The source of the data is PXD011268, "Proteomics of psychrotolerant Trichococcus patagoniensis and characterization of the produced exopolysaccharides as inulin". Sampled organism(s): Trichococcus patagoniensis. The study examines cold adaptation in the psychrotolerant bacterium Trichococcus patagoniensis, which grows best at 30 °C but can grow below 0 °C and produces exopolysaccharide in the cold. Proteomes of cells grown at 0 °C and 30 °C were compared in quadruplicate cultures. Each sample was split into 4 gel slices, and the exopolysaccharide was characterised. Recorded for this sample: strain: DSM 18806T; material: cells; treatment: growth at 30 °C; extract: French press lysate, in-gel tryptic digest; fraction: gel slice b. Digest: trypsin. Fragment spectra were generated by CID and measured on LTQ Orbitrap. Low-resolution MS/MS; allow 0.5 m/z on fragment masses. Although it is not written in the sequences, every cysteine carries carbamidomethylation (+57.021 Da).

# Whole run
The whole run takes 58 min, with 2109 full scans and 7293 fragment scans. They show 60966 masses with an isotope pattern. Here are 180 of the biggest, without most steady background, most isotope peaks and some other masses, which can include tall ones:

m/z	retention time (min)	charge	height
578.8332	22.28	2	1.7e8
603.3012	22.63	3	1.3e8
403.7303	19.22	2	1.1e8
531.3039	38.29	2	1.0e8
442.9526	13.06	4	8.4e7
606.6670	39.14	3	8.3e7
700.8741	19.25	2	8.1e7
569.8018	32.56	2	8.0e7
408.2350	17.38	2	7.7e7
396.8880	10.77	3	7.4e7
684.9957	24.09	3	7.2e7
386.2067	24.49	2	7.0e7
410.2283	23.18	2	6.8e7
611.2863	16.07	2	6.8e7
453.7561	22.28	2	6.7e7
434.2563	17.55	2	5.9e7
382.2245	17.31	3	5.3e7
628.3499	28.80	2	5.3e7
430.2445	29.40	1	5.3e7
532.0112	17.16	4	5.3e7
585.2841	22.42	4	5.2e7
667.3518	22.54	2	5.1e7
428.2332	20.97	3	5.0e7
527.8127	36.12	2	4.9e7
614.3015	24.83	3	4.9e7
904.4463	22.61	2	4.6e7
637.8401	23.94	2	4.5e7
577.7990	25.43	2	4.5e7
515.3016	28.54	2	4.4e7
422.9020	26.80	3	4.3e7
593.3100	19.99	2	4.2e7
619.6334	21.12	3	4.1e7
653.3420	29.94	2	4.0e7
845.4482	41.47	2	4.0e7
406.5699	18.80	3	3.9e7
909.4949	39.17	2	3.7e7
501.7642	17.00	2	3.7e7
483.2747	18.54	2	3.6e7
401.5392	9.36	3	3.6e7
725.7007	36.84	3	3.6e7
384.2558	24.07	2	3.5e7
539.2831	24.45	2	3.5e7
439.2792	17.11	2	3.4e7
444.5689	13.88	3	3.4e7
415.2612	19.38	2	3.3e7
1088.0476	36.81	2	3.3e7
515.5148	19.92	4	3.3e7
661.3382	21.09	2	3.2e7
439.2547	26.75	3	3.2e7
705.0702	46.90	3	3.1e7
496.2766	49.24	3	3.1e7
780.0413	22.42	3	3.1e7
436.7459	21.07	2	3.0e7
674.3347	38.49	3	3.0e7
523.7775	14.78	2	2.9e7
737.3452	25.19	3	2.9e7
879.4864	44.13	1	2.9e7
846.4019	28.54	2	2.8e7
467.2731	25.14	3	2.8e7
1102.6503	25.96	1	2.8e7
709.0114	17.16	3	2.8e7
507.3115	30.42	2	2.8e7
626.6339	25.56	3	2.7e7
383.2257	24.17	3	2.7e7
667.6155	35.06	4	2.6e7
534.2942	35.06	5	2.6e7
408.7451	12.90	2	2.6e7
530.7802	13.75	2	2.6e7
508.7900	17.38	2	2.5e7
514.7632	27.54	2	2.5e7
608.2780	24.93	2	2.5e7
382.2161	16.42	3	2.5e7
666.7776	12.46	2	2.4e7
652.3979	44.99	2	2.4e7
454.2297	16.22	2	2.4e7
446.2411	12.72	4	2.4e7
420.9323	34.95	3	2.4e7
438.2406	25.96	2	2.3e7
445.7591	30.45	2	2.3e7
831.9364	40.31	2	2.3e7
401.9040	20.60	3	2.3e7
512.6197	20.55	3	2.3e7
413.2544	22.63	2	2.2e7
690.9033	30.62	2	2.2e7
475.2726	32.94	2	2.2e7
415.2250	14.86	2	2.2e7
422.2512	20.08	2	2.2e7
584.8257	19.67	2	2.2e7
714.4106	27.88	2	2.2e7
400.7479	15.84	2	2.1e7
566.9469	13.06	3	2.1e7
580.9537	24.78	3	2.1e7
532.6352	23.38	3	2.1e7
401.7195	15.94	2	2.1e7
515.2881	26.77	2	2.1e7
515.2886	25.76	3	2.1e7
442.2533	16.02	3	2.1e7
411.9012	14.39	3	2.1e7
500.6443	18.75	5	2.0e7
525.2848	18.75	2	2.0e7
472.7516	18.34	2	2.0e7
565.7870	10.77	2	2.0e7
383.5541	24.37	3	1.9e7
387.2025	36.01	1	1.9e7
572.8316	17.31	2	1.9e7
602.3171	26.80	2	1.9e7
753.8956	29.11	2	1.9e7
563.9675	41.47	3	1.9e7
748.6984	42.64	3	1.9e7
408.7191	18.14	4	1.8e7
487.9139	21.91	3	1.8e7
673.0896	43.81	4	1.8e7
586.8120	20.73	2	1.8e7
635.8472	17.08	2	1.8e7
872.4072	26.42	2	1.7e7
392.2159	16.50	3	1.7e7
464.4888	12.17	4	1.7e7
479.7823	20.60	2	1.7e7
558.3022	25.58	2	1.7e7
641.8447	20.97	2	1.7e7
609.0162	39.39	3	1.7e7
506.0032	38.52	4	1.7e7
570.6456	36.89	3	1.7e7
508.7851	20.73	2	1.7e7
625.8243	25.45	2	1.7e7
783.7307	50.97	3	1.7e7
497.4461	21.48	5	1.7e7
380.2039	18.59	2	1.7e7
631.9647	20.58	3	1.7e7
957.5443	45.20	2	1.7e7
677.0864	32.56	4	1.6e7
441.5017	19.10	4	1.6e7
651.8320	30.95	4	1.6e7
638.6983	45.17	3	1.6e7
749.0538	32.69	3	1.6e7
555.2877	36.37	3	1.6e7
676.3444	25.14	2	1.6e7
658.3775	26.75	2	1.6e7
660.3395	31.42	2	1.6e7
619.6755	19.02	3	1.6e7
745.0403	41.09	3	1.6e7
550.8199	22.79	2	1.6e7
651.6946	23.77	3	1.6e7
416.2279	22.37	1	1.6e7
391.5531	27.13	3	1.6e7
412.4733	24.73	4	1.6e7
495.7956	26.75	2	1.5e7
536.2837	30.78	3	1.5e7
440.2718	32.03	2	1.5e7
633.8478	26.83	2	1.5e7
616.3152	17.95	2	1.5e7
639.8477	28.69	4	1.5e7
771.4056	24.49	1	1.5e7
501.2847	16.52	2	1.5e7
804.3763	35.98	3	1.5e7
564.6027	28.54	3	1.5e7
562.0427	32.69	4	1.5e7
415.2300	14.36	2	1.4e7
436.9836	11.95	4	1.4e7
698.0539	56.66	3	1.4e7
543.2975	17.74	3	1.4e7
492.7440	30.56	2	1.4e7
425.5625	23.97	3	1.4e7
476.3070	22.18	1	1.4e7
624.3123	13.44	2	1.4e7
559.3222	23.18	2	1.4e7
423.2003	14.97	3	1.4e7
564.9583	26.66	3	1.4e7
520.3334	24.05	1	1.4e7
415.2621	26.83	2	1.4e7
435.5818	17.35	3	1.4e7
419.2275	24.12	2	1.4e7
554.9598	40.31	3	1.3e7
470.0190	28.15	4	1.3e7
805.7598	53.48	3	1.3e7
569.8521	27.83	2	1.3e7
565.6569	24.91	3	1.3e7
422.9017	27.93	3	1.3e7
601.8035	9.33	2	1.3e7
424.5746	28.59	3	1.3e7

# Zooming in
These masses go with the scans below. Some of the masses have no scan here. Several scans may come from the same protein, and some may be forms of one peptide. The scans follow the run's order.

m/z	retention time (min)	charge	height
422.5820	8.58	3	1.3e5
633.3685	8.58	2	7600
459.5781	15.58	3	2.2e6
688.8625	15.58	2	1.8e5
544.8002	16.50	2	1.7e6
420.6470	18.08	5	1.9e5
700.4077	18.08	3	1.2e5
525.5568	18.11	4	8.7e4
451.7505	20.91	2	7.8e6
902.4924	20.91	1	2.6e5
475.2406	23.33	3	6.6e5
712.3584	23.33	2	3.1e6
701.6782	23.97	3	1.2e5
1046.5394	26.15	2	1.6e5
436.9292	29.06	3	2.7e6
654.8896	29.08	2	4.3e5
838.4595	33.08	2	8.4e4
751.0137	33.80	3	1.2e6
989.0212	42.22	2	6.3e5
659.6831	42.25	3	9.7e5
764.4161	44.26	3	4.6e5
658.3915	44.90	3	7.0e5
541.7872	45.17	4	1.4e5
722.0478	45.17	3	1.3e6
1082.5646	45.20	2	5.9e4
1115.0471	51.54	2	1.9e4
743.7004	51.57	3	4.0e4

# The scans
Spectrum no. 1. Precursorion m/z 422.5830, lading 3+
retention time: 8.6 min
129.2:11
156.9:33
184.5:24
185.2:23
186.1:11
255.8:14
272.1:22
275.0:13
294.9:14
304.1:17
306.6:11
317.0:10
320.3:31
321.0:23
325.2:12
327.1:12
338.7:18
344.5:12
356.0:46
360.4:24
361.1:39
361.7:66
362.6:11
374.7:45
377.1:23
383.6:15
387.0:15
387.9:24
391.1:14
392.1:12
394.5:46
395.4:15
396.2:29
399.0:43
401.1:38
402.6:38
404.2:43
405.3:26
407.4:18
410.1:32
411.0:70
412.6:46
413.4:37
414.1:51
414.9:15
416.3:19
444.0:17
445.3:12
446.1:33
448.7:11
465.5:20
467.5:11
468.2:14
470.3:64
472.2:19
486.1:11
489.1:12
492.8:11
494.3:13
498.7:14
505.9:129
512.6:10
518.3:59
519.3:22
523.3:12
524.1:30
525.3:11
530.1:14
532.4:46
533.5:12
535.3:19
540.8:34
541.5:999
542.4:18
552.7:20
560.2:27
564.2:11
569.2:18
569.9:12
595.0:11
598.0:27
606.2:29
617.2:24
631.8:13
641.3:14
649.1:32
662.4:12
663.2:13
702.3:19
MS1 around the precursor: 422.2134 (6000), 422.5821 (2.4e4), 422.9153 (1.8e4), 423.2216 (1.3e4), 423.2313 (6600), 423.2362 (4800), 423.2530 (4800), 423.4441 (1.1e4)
Matched peaks: 518.3: y5; 617.2: y6 +V; 470.3: y9^2 +GKH; 505.9: y10^2 +A; 541.5: y11^2 +A; 598.0: y12^2 +L; 519.3: y5 M+1
Top candidate: ALAAGKHVVSANK
How sure: 0.99
Other contenders: -
From: Homoserine dehydrogenase (C8U37_10196, A0A2T5IR10)

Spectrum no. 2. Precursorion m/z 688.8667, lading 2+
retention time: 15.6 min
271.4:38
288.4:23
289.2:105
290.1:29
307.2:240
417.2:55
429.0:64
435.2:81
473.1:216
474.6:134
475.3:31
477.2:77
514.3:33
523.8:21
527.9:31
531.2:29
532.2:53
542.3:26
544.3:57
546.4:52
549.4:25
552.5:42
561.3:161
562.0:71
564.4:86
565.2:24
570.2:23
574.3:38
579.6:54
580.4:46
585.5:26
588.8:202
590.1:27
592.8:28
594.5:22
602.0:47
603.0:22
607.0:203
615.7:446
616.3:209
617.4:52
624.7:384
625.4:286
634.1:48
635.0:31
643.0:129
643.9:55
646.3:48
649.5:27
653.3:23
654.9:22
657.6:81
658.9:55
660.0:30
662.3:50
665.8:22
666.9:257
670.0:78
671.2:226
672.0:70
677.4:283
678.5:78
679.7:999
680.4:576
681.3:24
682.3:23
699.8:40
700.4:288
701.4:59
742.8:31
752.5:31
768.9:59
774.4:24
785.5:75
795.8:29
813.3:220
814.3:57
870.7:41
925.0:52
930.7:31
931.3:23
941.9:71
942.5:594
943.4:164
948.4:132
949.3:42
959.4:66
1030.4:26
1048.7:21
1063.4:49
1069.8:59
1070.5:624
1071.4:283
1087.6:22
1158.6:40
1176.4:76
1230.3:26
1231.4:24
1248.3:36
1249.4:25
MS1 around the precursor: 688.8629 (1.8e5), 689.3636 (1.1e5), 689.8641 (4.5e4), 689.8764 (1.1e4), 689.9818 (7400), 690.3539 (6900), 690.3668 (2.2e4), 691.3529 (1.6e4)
Matched peaks: 307.2: y2 +CK; 435.2: y3 +K; 564.4: y4 +E; 677.4: y5 +I; 948.4: y7 +RD; 474.6: y7^2; 588.8: y9^2 +LD; 585.5: b5; 700.4: b6 +D; 813.3: b7 +I; 942.5: b8 +E; 1070.5: b9 +K; 615.7: b10^2 +C; 289.2: y2-H2O; 417.2: y3-H2O; 774.4: y6-H2O; 1158.6: y9-H2O; 679.7: parent-H2O^2; 565.2: y4 M+1; 678.5: y5 M+1; 701.4: b6 M+1; 814.3: b7 M+1; 943.4: b8 M+1; 949.3: y7 M+1; 1071.4: b9 M+1
Top candidate: TVLDRDIEKCK
How sure: 0.99
Other contenders: -
From: Homoserine dehydrogenase (C8U37_10196, A0A2T5IR10)

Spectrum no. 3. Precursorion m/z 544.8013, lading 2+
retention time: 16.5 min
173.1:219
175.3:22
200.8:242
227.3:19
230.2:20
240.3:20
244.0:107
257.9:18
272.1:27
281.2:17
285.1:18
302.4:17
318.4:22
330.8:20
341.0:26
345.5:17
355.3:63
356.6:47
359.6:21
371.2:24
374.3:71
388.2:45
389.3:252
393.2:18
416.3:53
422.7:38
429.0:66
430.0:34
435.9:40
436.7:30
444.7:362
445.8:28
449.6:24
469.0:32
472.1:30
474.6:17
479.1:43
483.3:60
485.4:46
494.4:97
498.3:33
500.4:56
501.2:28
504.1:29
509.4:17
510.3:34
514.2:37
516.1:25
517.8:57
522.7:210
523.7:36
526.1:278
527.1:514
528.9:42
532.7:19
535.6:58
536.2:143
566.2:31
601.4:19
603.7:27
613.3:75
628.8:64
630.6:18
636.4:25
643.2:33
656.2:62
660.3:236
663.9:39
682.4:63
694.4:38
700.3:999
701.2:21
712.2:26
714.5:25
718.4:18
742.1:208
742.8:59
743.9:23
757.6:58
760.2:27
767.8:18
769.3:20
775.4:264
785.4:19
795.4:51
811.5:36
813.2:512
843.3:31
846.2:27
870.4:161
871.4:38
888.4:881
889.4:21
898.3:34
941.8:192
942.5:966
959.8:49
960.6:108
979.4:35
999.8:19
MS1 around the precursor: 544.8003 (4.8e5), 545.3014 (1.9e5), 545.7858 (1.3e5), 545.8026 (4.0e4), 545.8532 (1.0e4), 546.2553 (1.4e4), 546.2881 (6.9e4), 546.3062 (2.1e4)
Relative to scan 2, this peptide measures about 288.13 Da lighter. The peaks in common include scan 2's b6, b7 and b8. Shifted by that mass, divided by the ion's charge: scan 2's y5 to 389.3 (y3 here), y7 to 660.3 (y5 here), y9^2 to 444.7 (y7^2 here).
Matched peaks: 389.3: y3 +IEK; 660.3: y5 +RD; 775.4: y6 +D; 888.4: y7 +L; 444.7: y7^2; 494.4: y8^2 +V; 200.8: b2 +TV; 700.3: b6; 813.2: b7 +I; 942.5: b8 +E; 371.2: y3-H2O; 643.2: y5-NH3; 870.4: y7-H2O; 795.4: b7-H2O; 173.1: a2; 701.2: b6 M+1; 889.4: y7 M+1
Top candidate: TVLDRDIEK
How sure: 0.99
Other contenders: -
From: Homoserine dehydrogenase (C8U37_10196, A0A2T5IR10)

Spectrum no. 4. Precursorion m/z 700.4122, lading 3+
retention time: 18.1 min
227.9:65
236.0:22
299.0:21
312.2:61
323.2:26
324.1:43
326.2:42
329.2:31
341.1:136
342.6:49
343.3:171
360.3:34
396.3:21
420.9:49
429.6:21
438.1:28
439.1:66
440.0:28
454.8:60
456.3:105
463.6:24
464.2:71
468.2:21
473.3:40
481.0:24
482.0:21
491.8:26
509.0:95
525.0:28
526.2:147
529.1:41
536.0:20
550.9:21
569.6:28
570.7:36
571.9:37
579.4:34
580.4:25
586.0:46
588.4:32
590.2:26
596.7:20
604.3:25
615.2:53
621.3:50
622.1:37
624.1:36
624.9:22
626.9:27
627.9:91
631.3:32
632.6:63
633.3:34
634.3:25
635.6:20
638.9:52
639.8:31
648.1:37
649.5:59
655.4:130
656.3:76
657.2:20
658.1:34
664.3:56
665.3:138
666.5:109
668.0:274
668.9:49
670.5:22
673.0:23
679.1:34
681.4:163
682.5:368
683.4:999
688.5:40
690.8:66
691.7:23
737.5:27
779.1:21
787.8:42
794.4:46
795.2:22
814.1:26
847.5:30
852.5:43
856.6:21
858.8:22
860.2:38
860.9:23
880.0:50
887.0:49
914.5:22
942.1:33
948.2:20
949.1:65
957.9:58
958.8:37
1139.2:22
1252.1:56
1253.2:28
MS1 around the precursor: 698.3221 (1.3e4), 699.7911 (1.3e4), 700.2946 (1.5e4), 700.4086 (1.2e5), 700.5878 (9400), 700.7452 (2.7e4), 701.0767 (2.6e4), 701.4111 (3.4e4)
Matched peaks: 341.1: y3 +HGK; 737.5: y7; 649.5: b7
Top candidate: ALAAGKHVVSANKDLVALHGK
How sure: 0.99
Other contenders: -
From: Homoserine dehydrogenase (C8U37_10196, A0A2T5IR10)

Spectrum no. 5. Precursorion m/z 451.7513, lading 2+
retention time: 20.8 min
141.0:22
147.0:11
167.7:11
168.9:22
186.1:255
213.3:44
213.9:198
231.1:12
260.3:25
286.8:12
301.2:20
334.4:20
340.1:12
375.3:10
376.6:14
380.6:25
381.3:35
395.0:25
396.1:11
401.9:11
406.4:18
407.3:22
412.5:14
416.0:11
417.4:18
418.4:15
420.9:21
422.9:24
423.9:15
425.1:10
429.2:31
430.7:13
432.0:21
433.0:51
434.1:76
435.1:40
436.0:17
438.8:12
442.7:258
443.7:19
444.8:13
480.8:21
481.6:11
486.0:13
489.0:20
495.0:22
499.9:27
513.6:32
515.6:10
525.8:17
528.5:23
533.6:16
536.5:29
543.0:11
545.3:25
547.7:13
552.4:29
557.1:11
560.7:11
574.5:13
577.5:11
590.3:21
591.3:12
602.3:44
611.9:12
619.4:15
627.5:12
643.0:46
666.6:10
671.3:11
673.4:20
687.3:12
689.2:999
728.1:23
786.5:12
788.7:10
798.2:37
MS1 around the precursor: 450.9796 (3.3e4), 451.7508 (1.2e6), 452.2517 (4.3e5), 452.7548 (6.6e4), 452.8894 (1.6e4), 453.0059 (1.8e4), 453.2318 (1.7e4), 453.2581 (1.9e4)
Matched peaks: 260.3: y2 +IK; 602.3: y5 +IND; 689.2: y6 +S; 213.9: b2 +NV; 301.2: b3 +S; 186.1: a2; 442.7: parent-H2O^2
Top candidate: NVSINDIK
How sure: 0.99
Other contenders: -
From: Homoserine dehydrogenase (C8U37_10196, A0A2T5IR10)

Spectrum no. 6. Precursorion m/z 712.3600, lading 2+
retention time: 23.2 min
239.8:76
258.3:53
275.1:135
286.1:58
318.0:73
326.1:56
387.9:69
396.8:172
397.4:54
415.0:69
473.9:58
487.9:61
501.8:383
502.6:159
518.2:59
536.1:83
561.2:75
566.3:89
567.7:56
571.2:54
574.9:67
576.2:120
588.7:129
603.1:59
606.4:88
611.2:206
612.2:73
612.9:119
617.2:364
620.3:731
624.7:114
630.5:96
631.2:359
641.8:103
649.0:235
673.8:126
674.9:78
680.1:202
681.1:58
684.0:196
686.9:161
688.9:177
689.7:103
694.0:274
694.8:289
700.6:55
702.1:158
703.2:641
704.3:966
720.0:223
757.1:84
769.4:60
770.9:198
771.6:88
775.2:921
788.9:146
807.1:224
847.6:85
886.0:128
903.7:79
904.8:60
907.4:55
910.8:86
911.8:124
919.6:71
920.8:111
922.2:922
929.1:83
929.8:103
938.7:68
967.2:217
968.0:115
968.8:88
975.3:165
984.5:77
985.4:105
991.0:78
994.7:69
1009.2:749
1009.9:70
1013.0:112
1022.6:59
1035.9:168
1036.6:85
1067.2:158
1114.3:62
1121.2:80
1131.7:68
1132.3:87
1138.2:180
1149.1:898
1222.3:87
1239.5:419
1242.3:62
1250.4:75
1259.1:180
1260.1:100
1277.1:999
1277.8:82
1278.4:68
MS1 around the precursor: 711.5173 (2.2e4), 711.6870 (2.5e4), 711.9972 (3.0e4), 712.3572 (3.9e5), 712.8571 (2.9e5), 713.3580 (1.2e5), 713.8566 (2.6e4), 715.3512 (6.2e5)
Matched peaks: 275.1: y2 +QK; 387.9: y3 +I; 617.2: y5 +DN; 704.3: y6 +S; 775.2: y7 +A; 922.2: y8 +F; 1009.2: y9 +S; 1138.2: y10 +E; 1239.5: y11 +T; 620.3: y11^2; 286.1: b3 +AIT; 415.0: b4 +E; 649.0: b6 +SF; 720.0: b7 +A; 807.1: b8 +S; 1149.1: b11 +DNI; 757.1: y7-H2O; 1222.3: y11-NH3; 702.1: b7-H2O; 1132.3: b11-NH3; 473.9: a5; 703.2: parent-H2O^2
Top candidate: AITESFASDNIQK
How sure: 0.99
Other contenders: -
From: Homoserine dehydrogenase (C8U37_10196, A0A2T5IR10)

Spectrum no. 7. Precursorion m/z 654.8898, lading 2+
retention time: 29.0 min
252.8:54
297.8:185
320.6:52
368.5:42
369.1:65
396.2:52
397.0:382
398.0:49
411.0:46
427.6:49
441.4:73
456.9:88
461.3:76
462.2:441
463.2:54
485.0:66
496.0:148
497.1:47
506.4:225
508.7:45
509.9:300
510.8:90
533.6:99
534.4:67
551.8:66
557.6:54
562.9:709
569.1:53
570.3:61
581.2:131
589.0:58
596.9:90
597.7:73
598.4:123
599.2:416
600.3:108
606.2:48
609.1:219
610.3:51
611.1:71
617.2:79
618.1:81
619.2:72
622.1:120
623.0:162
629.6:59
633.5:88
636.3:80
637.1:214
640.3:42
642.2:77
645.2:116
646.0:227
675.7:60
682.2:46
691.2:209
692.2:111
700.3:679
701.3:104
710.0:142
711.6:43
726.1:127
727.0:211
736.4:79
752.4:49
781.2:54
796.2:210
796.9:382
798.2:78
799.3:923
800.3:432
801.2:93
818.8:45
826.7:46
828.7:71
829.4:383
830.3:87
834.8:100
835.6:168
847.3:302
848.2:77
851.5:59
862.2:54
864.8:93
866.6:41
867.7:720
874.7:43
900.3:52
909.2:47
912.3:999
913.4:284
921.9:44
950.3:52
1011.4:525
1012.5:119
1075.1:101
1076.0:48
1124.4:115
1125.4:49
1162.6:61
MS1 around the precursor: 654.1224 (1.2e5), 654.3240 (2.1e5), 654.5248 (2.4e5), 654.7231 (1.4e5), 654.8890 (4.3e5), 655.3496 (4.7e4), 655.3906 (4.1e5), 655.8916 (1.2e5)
Matched peaks: 462.2: y4; 599.2: y5 +H; 700.3: y6 +T; 799.3: y7 +V; 912.3: y8 +I; 1011.4: y9 +V; 506.4: y9^2; 1124.4: y10 +I; 562.9: y10^2; 297.8: b3 +AII; 397.0: b4 +V; 609.1: b6 +IV; 847.3: b8 +TH; 1162.6: b11 +PMS; 781.2: y7-H2O; 829.4: b8-H2O; 369.1: a4; 581.2: y5-H2O or a6; 646.0: parent-H2O^2; 398.0: b4 M+1; 463.2: y4 M+1; 600.3: y5 M+1; 701.3: y6 M+1; 800.3: y7 M+1; 830.3: b8-H2O M+1; 848.2: b8 M+1; 913.4: y8 M+1; 1012.5: y9 M+1; 1125.4: y10 M+1
Top candidate: AIIVIVTHPMSK
How sure: 0.99
Other contenders: -
From: Homoserine dehydrogenase (C8U37_10196, A0A2T5IR10)

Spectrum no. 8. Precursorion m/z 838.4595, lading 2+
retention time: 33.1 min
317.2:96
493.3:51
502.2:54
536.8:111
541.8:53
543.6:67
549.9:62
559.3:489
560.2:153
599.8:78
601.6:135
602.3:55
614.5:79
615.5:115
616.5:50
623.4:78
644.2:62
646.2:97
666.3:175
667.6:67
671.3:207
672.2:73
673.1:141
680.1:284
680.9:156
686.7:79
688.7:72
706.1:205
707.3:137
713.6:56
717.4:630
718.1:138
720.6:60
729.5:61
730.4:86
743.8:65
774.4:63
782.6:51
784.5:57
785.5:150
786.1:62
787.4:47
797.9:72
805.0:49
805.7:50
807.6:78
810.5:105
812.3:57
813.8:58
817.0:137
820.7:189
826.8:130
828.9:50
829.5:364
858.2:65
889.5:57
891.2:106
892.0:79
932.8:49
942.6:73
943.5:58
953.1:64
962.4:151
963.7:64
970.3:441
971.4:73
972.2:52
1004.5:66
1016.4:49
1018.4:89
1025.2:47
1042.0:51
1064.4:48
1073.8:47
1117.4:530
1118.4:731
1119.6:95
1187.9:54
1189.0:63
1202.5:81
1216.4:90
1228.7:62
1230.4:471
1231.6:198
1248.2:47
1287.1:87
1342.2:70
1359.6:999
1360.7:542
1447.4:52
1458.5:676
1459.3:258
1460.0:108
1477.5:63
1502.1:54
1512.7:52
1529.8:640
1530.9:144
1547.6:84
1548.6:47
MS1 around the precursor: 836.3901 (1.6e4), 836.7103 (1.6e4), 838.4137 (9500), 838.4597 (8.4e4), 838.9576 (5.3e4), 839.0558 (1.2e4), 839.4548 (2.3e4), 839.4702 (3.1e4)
Matched peaks: 317.2: y3 +VAK; 559.3: y5 +LE; 706.1: y6 +F; 891.2: y8 +GQ; 962.4: y9 +A; 1118.4: y10 +R; 717.4: y13^2 +VTD; 785.5: b7; 970.3: b9 +GQ; 1117.4: b10 +F; 1230.4: b11 +L; 1359.6: b12 +E; 1458.5: b13 +V; 1529.8: b14 +A; 1216.4: y11-NH3; 1512.7: b14-NH3; 1202.5: a11; 829.5: parent-H2O^2; 560.2: y5 M+1; 971.4: b9 M+1; 1231.6: b11 M+1; 1360.7: b12 M+1; 1459.3: b13 M+1; 1530.9: b14 M+1
Top candidate: LEVTDRAGQFLEVAK
How sure: 0.99
Other contenders: -
From: Homoserine dehydrogenase (C8U37_10196, A0A2T5IR10)

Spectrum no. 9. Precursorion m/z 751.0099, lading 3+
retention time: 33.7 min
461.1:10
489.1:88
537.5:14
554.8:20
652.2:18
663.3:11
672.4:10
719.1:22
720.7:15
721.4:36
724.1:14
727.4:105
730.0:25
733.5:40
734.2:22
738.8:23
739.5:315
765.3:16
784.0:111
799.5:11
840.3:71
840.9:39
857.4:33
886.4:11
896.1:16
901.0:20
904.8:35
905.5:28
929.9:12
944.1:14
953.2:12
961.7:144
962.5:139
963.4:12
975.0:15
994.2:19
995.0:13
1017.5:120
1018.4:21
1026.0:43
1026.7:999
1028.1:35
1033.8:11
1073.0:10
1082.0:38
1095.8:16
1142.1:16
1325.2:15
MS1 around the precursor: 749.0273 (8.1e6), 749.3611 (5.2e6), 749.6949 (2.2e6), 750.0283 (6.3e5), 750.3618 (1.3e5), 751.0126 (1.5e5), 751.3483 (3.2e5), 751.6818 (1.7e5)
Matched peaks: 727.4: y12^2; 784.0: y13^2 +I; 840.3: y14^2 +I; 904.8: y15^2 +E; 961.7: y16^2 +N; 1026.7: y17^2 +E; 1017.5: y17-H2O^2
Top candidate: AQENEIIQAMEDNDDM[Oxidation]KLK
How sure: 0.85
Other contenders: AQENEIIQAM[Oxidation]EDNDDMKLK [0.10]
Localization is not certain.
From: Homoserine dehydrogenase (C8U37_10196, A0A2T5IR10)

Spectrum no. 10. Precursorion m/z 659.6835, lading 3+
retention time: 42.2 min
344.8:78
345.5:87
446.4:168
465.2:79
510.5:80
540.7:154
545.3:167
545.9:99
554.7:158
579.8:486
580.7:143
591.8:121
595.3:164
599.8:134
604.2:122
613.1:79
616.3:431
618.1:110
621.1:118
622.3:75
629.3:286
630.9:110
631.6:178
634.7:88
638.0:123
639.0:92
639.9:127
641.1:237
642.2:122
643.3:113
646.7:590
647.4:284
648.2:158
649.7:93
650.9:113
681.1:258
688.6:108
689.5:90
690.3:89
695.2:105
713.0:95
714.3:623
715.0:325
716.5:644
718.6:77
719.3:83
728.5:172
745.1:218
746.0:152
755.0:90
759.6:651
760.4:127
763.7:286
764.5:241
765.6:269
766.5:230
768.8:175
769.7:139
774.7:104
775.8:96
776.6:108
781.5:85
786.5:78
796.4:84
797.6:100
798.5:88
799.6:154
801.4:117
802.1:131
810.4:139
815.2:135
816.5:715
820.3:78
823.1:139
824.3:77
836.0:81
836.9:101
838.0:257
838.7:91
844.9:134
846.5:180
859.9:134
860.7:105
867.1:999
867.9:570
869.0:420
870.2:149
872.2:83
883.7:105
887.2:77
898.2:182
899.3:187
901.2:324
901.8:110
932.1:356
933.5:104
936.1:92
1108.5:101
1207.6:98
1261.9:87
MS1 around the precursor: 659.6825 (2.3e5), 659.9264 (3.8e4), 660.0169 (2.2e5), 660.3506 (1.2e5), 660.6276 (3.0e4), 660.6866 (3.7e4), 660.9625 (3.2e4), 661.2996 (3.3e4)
Matched peaks: 446.4: y4; 545.3: y5 +V; 616.3: y6 +A; 719.3: b7; 801.4: b8-NH3
Top candidate: LAFGTNDVTLDDVAVTGIR
How sure: 0.90
Other contenders: -
From: Homoserine dehydrogenase (C8U37_10196, A0A2T5IR10)

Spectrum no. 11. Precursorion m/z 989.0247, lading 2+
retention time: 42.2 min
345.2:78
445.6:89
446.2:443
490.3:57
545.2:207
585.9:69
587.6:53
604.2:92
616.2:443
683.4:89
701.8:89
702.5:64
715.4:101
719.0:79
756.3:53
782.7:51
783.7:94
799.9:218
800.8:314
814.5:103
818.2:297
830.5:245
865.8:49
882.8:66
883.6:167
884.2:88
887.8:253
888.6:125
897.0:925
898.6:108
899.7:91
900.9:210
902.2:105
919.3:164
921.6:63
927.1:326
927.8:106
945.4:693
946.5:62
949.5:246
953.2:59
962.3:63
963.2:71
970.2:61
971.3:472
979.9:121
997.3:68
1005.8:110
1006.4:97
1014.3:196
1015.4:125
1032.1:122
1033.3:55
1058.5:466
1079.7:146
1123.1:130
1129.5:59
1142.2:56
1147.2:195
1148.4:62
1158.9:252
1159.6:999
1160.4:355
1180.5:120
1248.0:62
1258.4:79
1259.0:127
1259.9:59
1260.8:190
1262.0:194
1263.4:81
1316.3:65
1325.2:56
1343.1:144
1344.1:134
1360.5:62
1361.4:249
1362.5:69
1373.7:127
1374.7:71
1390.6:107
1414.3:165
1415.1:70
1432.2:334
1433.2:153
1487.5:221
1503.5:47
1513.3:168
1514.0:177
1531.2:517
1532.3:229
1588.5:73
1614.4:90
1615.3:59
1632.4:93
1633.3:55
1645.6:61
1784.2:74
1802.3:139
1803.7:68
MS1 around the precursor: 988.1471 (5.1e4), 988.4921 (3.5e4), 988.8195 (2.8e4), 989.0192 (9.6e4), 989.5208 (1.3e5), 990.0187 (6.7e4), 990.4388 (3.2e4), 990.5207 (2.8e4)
Same neutral mass as scan 10, in a different charge state and at about the same time. The peaks in common include scan 10's b7, y4, y5 and y6.
Matched peaks: 345.2: y3 +GIR; 446.2: y4 +T; 545.2: y5 +V; 616.2: y6 +A; 715.4: y7 +V; 830.5: y8 +D; 945.4: y9 +D; 1058.5: y10 +L; 1159.6: y11 +T; 1373.7: y13 +DV; 1487.5: y14 +N; 1588.5: y15 +T; 1645.6: y16 +G; 897.0: y17^2 +F; 490.3: b5; 604.2: b6 +N; 719.0: b7 +D; 818.2: b8 +V; 919.3: b9 +T; 1361.4: b13; 1014.3: b10-H2O; 1129.5: b11-H2O; 979.9: parent-H2O^2; 946.5: y9 M+1; 1160.4: y11 M+1; 1362.5: b13 M+1; 1374.7: y13 M+1
Top candidate: LAFGTNDVTLDDVAVTGIR
How sure: 0.99
Other contenders: -
From: Homoserine dehydrogenase (C8U37_10196, A0A2T5IR10)

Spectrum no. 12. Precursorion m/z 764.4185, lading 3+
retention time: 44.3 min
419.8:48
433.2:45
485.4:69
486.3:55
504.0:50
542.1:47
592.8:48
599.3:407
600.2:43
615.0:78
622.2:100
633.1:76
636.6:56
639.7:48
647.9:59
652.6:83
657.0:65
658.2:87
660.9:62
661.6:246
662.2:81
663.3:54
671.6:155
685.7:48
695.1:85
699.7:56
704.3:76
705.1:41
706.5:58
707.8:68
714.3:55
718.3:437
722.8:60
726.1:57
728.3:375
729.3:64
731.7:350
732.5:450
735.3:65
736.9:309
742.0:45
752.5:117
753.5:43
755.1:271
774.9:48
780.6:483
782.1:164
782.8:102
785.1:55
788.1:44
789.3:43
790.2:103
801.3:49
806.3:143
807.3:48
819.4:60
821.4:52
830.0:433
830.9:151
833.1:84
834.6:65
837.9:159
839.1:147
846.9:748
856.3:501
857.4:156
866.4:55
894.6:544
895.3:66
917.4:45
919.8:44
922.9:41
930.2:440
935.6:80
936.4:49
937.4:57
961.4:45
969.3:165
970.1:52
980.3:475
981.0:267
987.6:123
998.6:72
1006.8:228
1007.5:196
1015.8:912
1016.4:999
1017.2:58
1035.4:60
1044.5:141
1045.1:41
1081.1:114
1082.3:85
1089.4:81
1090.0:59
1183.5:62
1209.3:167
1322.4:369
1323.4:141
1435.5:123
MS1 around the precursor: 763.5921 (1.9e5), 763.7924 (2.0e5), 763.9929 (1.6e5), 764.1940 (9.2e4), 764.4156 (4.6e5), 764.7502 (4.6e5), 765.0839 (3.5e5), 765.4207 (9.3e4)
Matched peaks: 599.3: y6; 728.3: y7 +E; 856.3: y8 +Q; 969.3: y9 +I; 736.9: y13^2; 780.6: y14^2 +S; 830.0: y15^2 +V; 894.6: y16^2 +E; 930.2: y17^2 +A; 980.3: y18^2 +T; 1016.4: y19^2 +A; 1089.4: y20^2 +F; 433.2: b4; 504.0: b5 +A; 633.1: b6 +E; 732.5: b7 +V; 819.4: b8 +S; 1209.3: b11 +FDK; 1322.4: b12 +I; 661.6: b12^2; 1435.5: b13 +I; 718.3: b13^2; 782.1: b14^2 +Q; 846.9: b15^2 +E; 895.3: b16^2 +P; 987.6: b18^2 +LA; 1044.5: b19^2 +N; 714.3: b7-H2O; 801.3: b8-H2O; 652.6: b12-H2O^2; 837.9: b15-H2O^2; 600.2: y6 M+1; 729.3: y7 M+1; 857.4: y8 M+1; 970.1: y9 M+1; 1323.4: b12 M+1
Top candidate: IFATAEVSFDKIIQEPLANGK
How sure: 0.99
Other contenders: -
From: Homoserine dehydrogenase (C8U37_10196, A0A2T5IR10)

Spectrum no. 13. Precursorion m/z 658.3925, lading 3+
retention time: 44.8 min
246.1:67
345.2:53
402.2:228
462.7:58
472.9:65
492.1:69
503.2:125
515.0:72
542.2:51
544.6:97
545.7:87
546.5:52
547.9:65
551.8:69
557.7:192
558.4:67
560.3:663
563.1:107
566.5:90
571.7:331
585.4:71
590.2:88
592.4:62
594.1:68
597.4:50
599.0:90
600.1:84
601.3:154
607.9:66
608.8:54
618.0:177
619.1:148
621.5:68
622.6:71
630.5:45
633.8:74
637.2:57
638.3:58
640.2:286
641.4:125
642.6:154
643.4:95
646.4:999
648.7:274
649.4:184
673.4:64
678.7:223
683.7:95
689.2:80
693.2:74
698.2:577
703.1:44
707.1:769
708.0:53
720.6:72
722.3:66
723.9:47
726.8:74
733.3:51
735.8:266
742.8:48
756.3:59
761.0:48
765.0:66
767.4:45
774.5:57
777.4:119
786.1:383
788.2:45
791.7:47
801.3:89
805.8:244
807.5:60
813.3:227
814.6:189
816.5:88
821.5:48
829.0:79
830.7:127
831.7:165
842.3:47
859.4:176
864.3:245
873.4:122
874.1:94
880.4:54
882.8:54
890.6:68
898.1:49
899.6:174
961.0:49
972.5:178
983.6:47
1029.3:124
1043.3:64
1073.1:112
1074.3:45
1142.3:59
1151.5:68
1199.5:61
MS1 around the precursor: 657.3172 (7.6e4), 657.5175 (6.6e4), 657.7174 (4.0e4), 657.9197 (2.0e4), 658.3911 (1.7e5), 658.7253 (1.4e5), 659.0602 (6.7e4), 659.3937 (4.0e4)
Matched peaks: 246.1: y2 +AR; 402.2: y4 +GV; 503.2: y5 +T; 560.3: y6 +G; 673.4: y7 +I; 774.5: y8 +T; 472.9: y10^2 +LG; 557.7: y12^2 +LG; 830.7: y17^2; 590.2: b5; 689.2: b6 +V; 859.4: b8 +GL; 972.5: b9 +L; 571.7: b11^2 +GL; 707.1: b14^2 +GTI; 735.8: b15^2 +G; 786.1: b16^2 +T; 864.3: b18^2 +GV; 542.2: y6-H2O; 777.4: b16-H2O^2
Top candidate: ANKIYVGLLGLGTIGTGVAR
How sure: 0.99
Other contenders: -
From: Homoserine dehydrogenase (C8U37_10196, A0A2T5IR10)

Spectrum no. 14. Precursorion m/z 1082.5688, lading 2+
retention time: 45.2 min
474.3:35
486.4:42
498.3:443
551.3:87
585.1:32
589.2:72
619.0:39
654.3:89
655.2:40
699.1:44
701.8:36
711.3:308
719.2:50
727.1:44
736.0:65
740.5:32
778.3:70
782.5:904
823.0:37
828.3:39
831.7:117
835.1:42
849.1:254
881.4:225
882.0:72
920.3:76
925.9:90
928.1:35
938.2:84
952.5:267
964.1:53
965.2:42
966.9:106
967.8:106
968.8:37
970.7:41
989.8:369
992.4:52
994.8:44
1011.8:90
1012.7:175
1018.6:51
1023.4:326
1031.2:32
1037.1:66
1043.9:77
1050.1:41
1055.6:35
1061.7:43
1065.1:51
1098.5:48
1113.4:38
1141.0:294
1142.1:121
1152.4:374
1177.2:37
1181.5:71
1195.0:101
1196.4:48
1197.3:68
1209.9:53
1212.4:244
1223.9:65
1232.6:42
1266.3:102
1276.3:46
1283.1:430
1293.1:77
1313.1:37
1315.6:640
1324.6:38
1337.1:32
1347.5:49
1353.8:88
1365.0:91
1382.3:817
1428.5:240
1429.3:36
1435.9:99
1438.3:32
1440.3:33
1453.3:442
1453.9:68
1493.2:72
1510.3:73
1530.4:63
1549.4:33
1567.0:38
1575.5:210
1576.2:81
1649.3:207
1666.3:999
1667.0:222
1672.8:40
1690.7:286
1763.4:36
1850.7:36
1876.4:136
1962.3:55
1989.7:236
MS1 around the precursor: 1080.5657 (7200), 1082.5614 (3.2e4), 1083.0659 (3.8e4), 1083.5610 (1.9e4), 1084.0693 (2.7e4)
Matched peaks: 498.3: y4; 654.3: y6 +GV; 711.3: y7 +G; 782.5: y8 +A; 881.4: y9 +V; 952.5: y10 +A; 1023.4: y11 +A; 1152.4: y12 +E; 1315.6: y13 +Y; 1428.5: y14 +L; 1575.5: y15 +F; 1690.7: y16 +D; 1850.7: y17 +C; 925.9: y17^2; 989.8: y18^2 +K; 736.0: b6; 849.1: b7 +L; 1212.4: b10 +YEA; 1283.1: b11 +A; 1382.3: b12 +V; 1453.3: b13 +A; 1510.3: b14 +G; 1989.7: b19; 719.2: b6-NH3; 1266.3: b11-NH3; 1549.4: b15-H2O; 1113.4: a9; 655.2: y6 M+1; 1429.3: y14 M+1
Top candidate: ANKCDFLYEAAVAGGVPILR
How sure: 0.99
Other contenders: -
From: Homoserine dehydrogenase (C8U37_10196, A0A2T5IR10)

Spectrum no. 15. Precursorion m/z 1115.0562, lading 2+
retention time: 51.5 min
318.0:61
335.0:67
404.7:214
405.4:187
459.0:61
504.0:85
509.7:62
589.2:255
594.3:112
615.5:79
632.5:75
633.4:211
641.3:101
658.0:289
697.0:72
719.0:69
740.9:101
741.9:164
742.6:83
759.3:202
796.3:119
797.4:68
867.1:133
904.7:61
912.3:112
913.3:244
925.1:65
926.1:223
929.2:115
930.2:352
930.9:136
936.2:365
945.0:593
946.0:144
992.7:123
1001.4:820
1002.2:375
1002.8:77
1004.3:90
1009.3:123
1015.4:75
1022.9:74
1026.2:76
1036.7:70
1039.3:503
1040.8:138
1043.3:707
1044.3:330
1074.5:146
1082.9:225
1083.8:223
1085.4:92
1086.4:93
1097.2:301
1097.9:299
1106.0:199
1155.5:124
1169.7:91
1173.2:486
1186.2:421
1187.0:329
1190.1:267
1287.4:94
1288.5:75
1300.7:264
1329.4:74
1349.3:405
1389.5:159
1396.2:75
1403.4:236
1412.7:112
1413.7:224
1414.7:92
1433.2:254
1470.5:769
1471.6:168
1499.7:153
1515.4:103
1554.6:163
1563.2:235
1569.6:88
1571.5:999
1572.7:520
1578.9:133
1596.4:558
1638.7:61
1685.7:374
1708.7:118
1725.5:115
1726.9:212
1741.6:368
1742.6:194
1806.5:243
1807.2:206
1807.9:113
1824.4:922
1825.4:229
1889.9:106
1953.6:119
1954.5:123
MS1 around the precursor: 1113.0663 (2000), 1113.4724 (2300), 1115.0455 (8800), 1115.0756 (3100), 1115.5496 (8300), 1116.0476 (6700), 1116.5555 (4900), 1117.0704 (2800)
Matched peaks: 404.7: y3 +ETR; 504.0: y4 +V; 925.1: y7 +EYE; 1039.3: y8 +N; 1186.2: y9 +F; 1470.5: y12 +GNI; 1571.5: y13 +T; 1741.6: y15 +GI; 945.0: y16^2 +M[Oxidation]; 1001.4: y17^2 +L; 658.0: b6; 759.3: b7 +T; 930.2: b9 +GN; 1043.3: b10 +I; 1596.4: b14; 1725.5: b15 +E; 1824.4: b16 +V; 1953.6: b17 +E; 1396.2: y11-NH3; 740.9: b7-H2O; 741.9: b7-NH3; 912.3: b9-H2O; 1026.2: b10-NH3; 1287.4: b12-NH3; 1806.5: b16-H2O; 1015.4: a10; 1106.0: parent-H2O^2; 1044.3: b10 M+1; 1187.0: y9 M+1; 1288.5: b12-NH3 M+1; 1471.6: y12 M+1; 1572.7: y13 M+1; 1742.6: y15 M+1; 1825.4: b16 M+1; 1954.5: b17 M+1
Top candidate: NILM[Oxidation]GITGNIFNEYEVETR
How sure: 0.99
Other contenders: -
From: Homoserine dehydrogenase (C8U37_10196, A0A2T5IR10)

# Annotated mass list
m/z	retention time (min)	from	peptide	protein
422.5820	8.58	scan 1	ALAAGKHVVSANK	Homoserine dehydrogenase (A0A2T5IR10)
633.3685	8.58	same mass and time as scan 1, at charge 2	ALAAGKHVVSANK	Homoserine dehydrogenase (A0A2T5IR10)
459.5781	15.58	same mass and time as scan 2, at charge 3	TVLDRDIEKCK	Homoserine dehydrogenase (A0A2T5IR10)
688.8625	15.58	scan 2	TVLDRDIEKCK	Homoserine dehydrogenase (A0A2T5IR10)
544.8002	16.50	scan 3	TVLDRDIEK	Homoserine dehydrogenase (A0A2T5IR10)
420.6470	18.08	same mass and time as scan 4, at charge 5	ALAAGKHVVSANKDLVALHGK	Homoserine dehydrogenase (A0A2T5IR10)
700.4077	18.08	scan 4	ALAAGKHVVSANKDLVALHGK	Homoserine dehydrogenase (A0A2T5IR10)
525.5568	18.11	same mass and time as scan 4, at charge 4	ALAAGKHVVSANKDLVALHGK	Homoserine dehydrogenase (A0A2T5IR10)
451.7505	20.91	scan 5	NVSINDIK	Homoserine dehydrogenase (A0A2T5IR10)
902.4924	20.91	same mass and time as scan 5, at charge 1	NVSINDIK	Homoserine dehydrogenase (A0A2T5IR10)
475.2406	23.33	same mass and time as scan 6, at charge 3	AITESFASDNIQK	Homoserine dehydrogenase (A0A2T5IR10)
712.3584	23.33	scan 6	AITESFASDNIQK	Homoserine dehydrogenase (A0A2T5IR10)
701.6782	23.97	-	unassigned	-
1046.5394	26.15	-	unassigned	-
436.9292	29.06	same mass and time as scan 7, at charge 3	AIIVIVTHPMSK	Homoserine dehydrogenase (A0A2T5IR10)
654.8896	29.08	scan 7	AIIVIVTHPMSK	Homoserine dehydrogenase (A0A2T5IR10)
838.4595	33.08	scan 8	LEVTDRAGQFLEVAK	Homoserine dehydrogenase (A0A2T5IR10)
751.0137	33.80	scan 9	AQENEIIQAMEDNDDM[Oxidation]KLK (site uncertain)	Homoserine dehydrogenase (A0A2T5IR10)
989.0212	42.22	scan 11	LAFGTNDVTLDDVAVTGIR	Homoserine dehydrogenase (A0A2T5IR10)
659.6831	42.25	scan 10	LAFGTNDVTLDDVAVTGIR	Homoserine dehydrogenase (A0A2T5IR10)
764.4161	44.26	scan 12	IFATAEVSFDKIIQEPLANGK	Homoserine dehydrogenase (A0A2T5IR10)
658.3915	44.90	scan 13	ANKIYVGLLGLGTIGTGVAR	Homoserine dehydrogenase (A0A2T5IR10)
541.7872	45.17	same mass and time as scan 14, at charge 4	ANKCDFLYEAAVAGGVPILR	Homoserine dehydrogenase (A0A2T5IR10)
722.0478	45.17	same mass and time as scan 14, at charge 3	ANKCDFLYEAAVAGGVPILR	Homoserine dehydrogenase (A0A2T5IR10)
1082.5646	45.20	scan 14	ANKCDFLYEAAVAGGVPILR	Homoserine dehydrogenase (A0A2T5IR10)
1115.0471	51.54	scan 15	NILM[Oxidation]GITGNIFNEYEVETR	Homoserine dehydrogenase (A0A2T5IR10)
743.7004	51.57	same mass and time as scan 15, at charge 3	NILM[Oxidation]GITGNIFNEYEVETR	Homoserine dehydrogenase (A0A2T5IR10)

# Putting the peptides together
- Scans 1, 2, 3, 4, 5, 6, 7, 8, 9, 10, 11, 12, 13, 14 and 15: 14 peptides of Homoserine dehydrogenase (C8U37_10196, A0A2T5IR10). These scans cover residues 2-21, 42-52, 94-114, 122-154, 213-239, 322-340 and 355-421 of its 429 residues.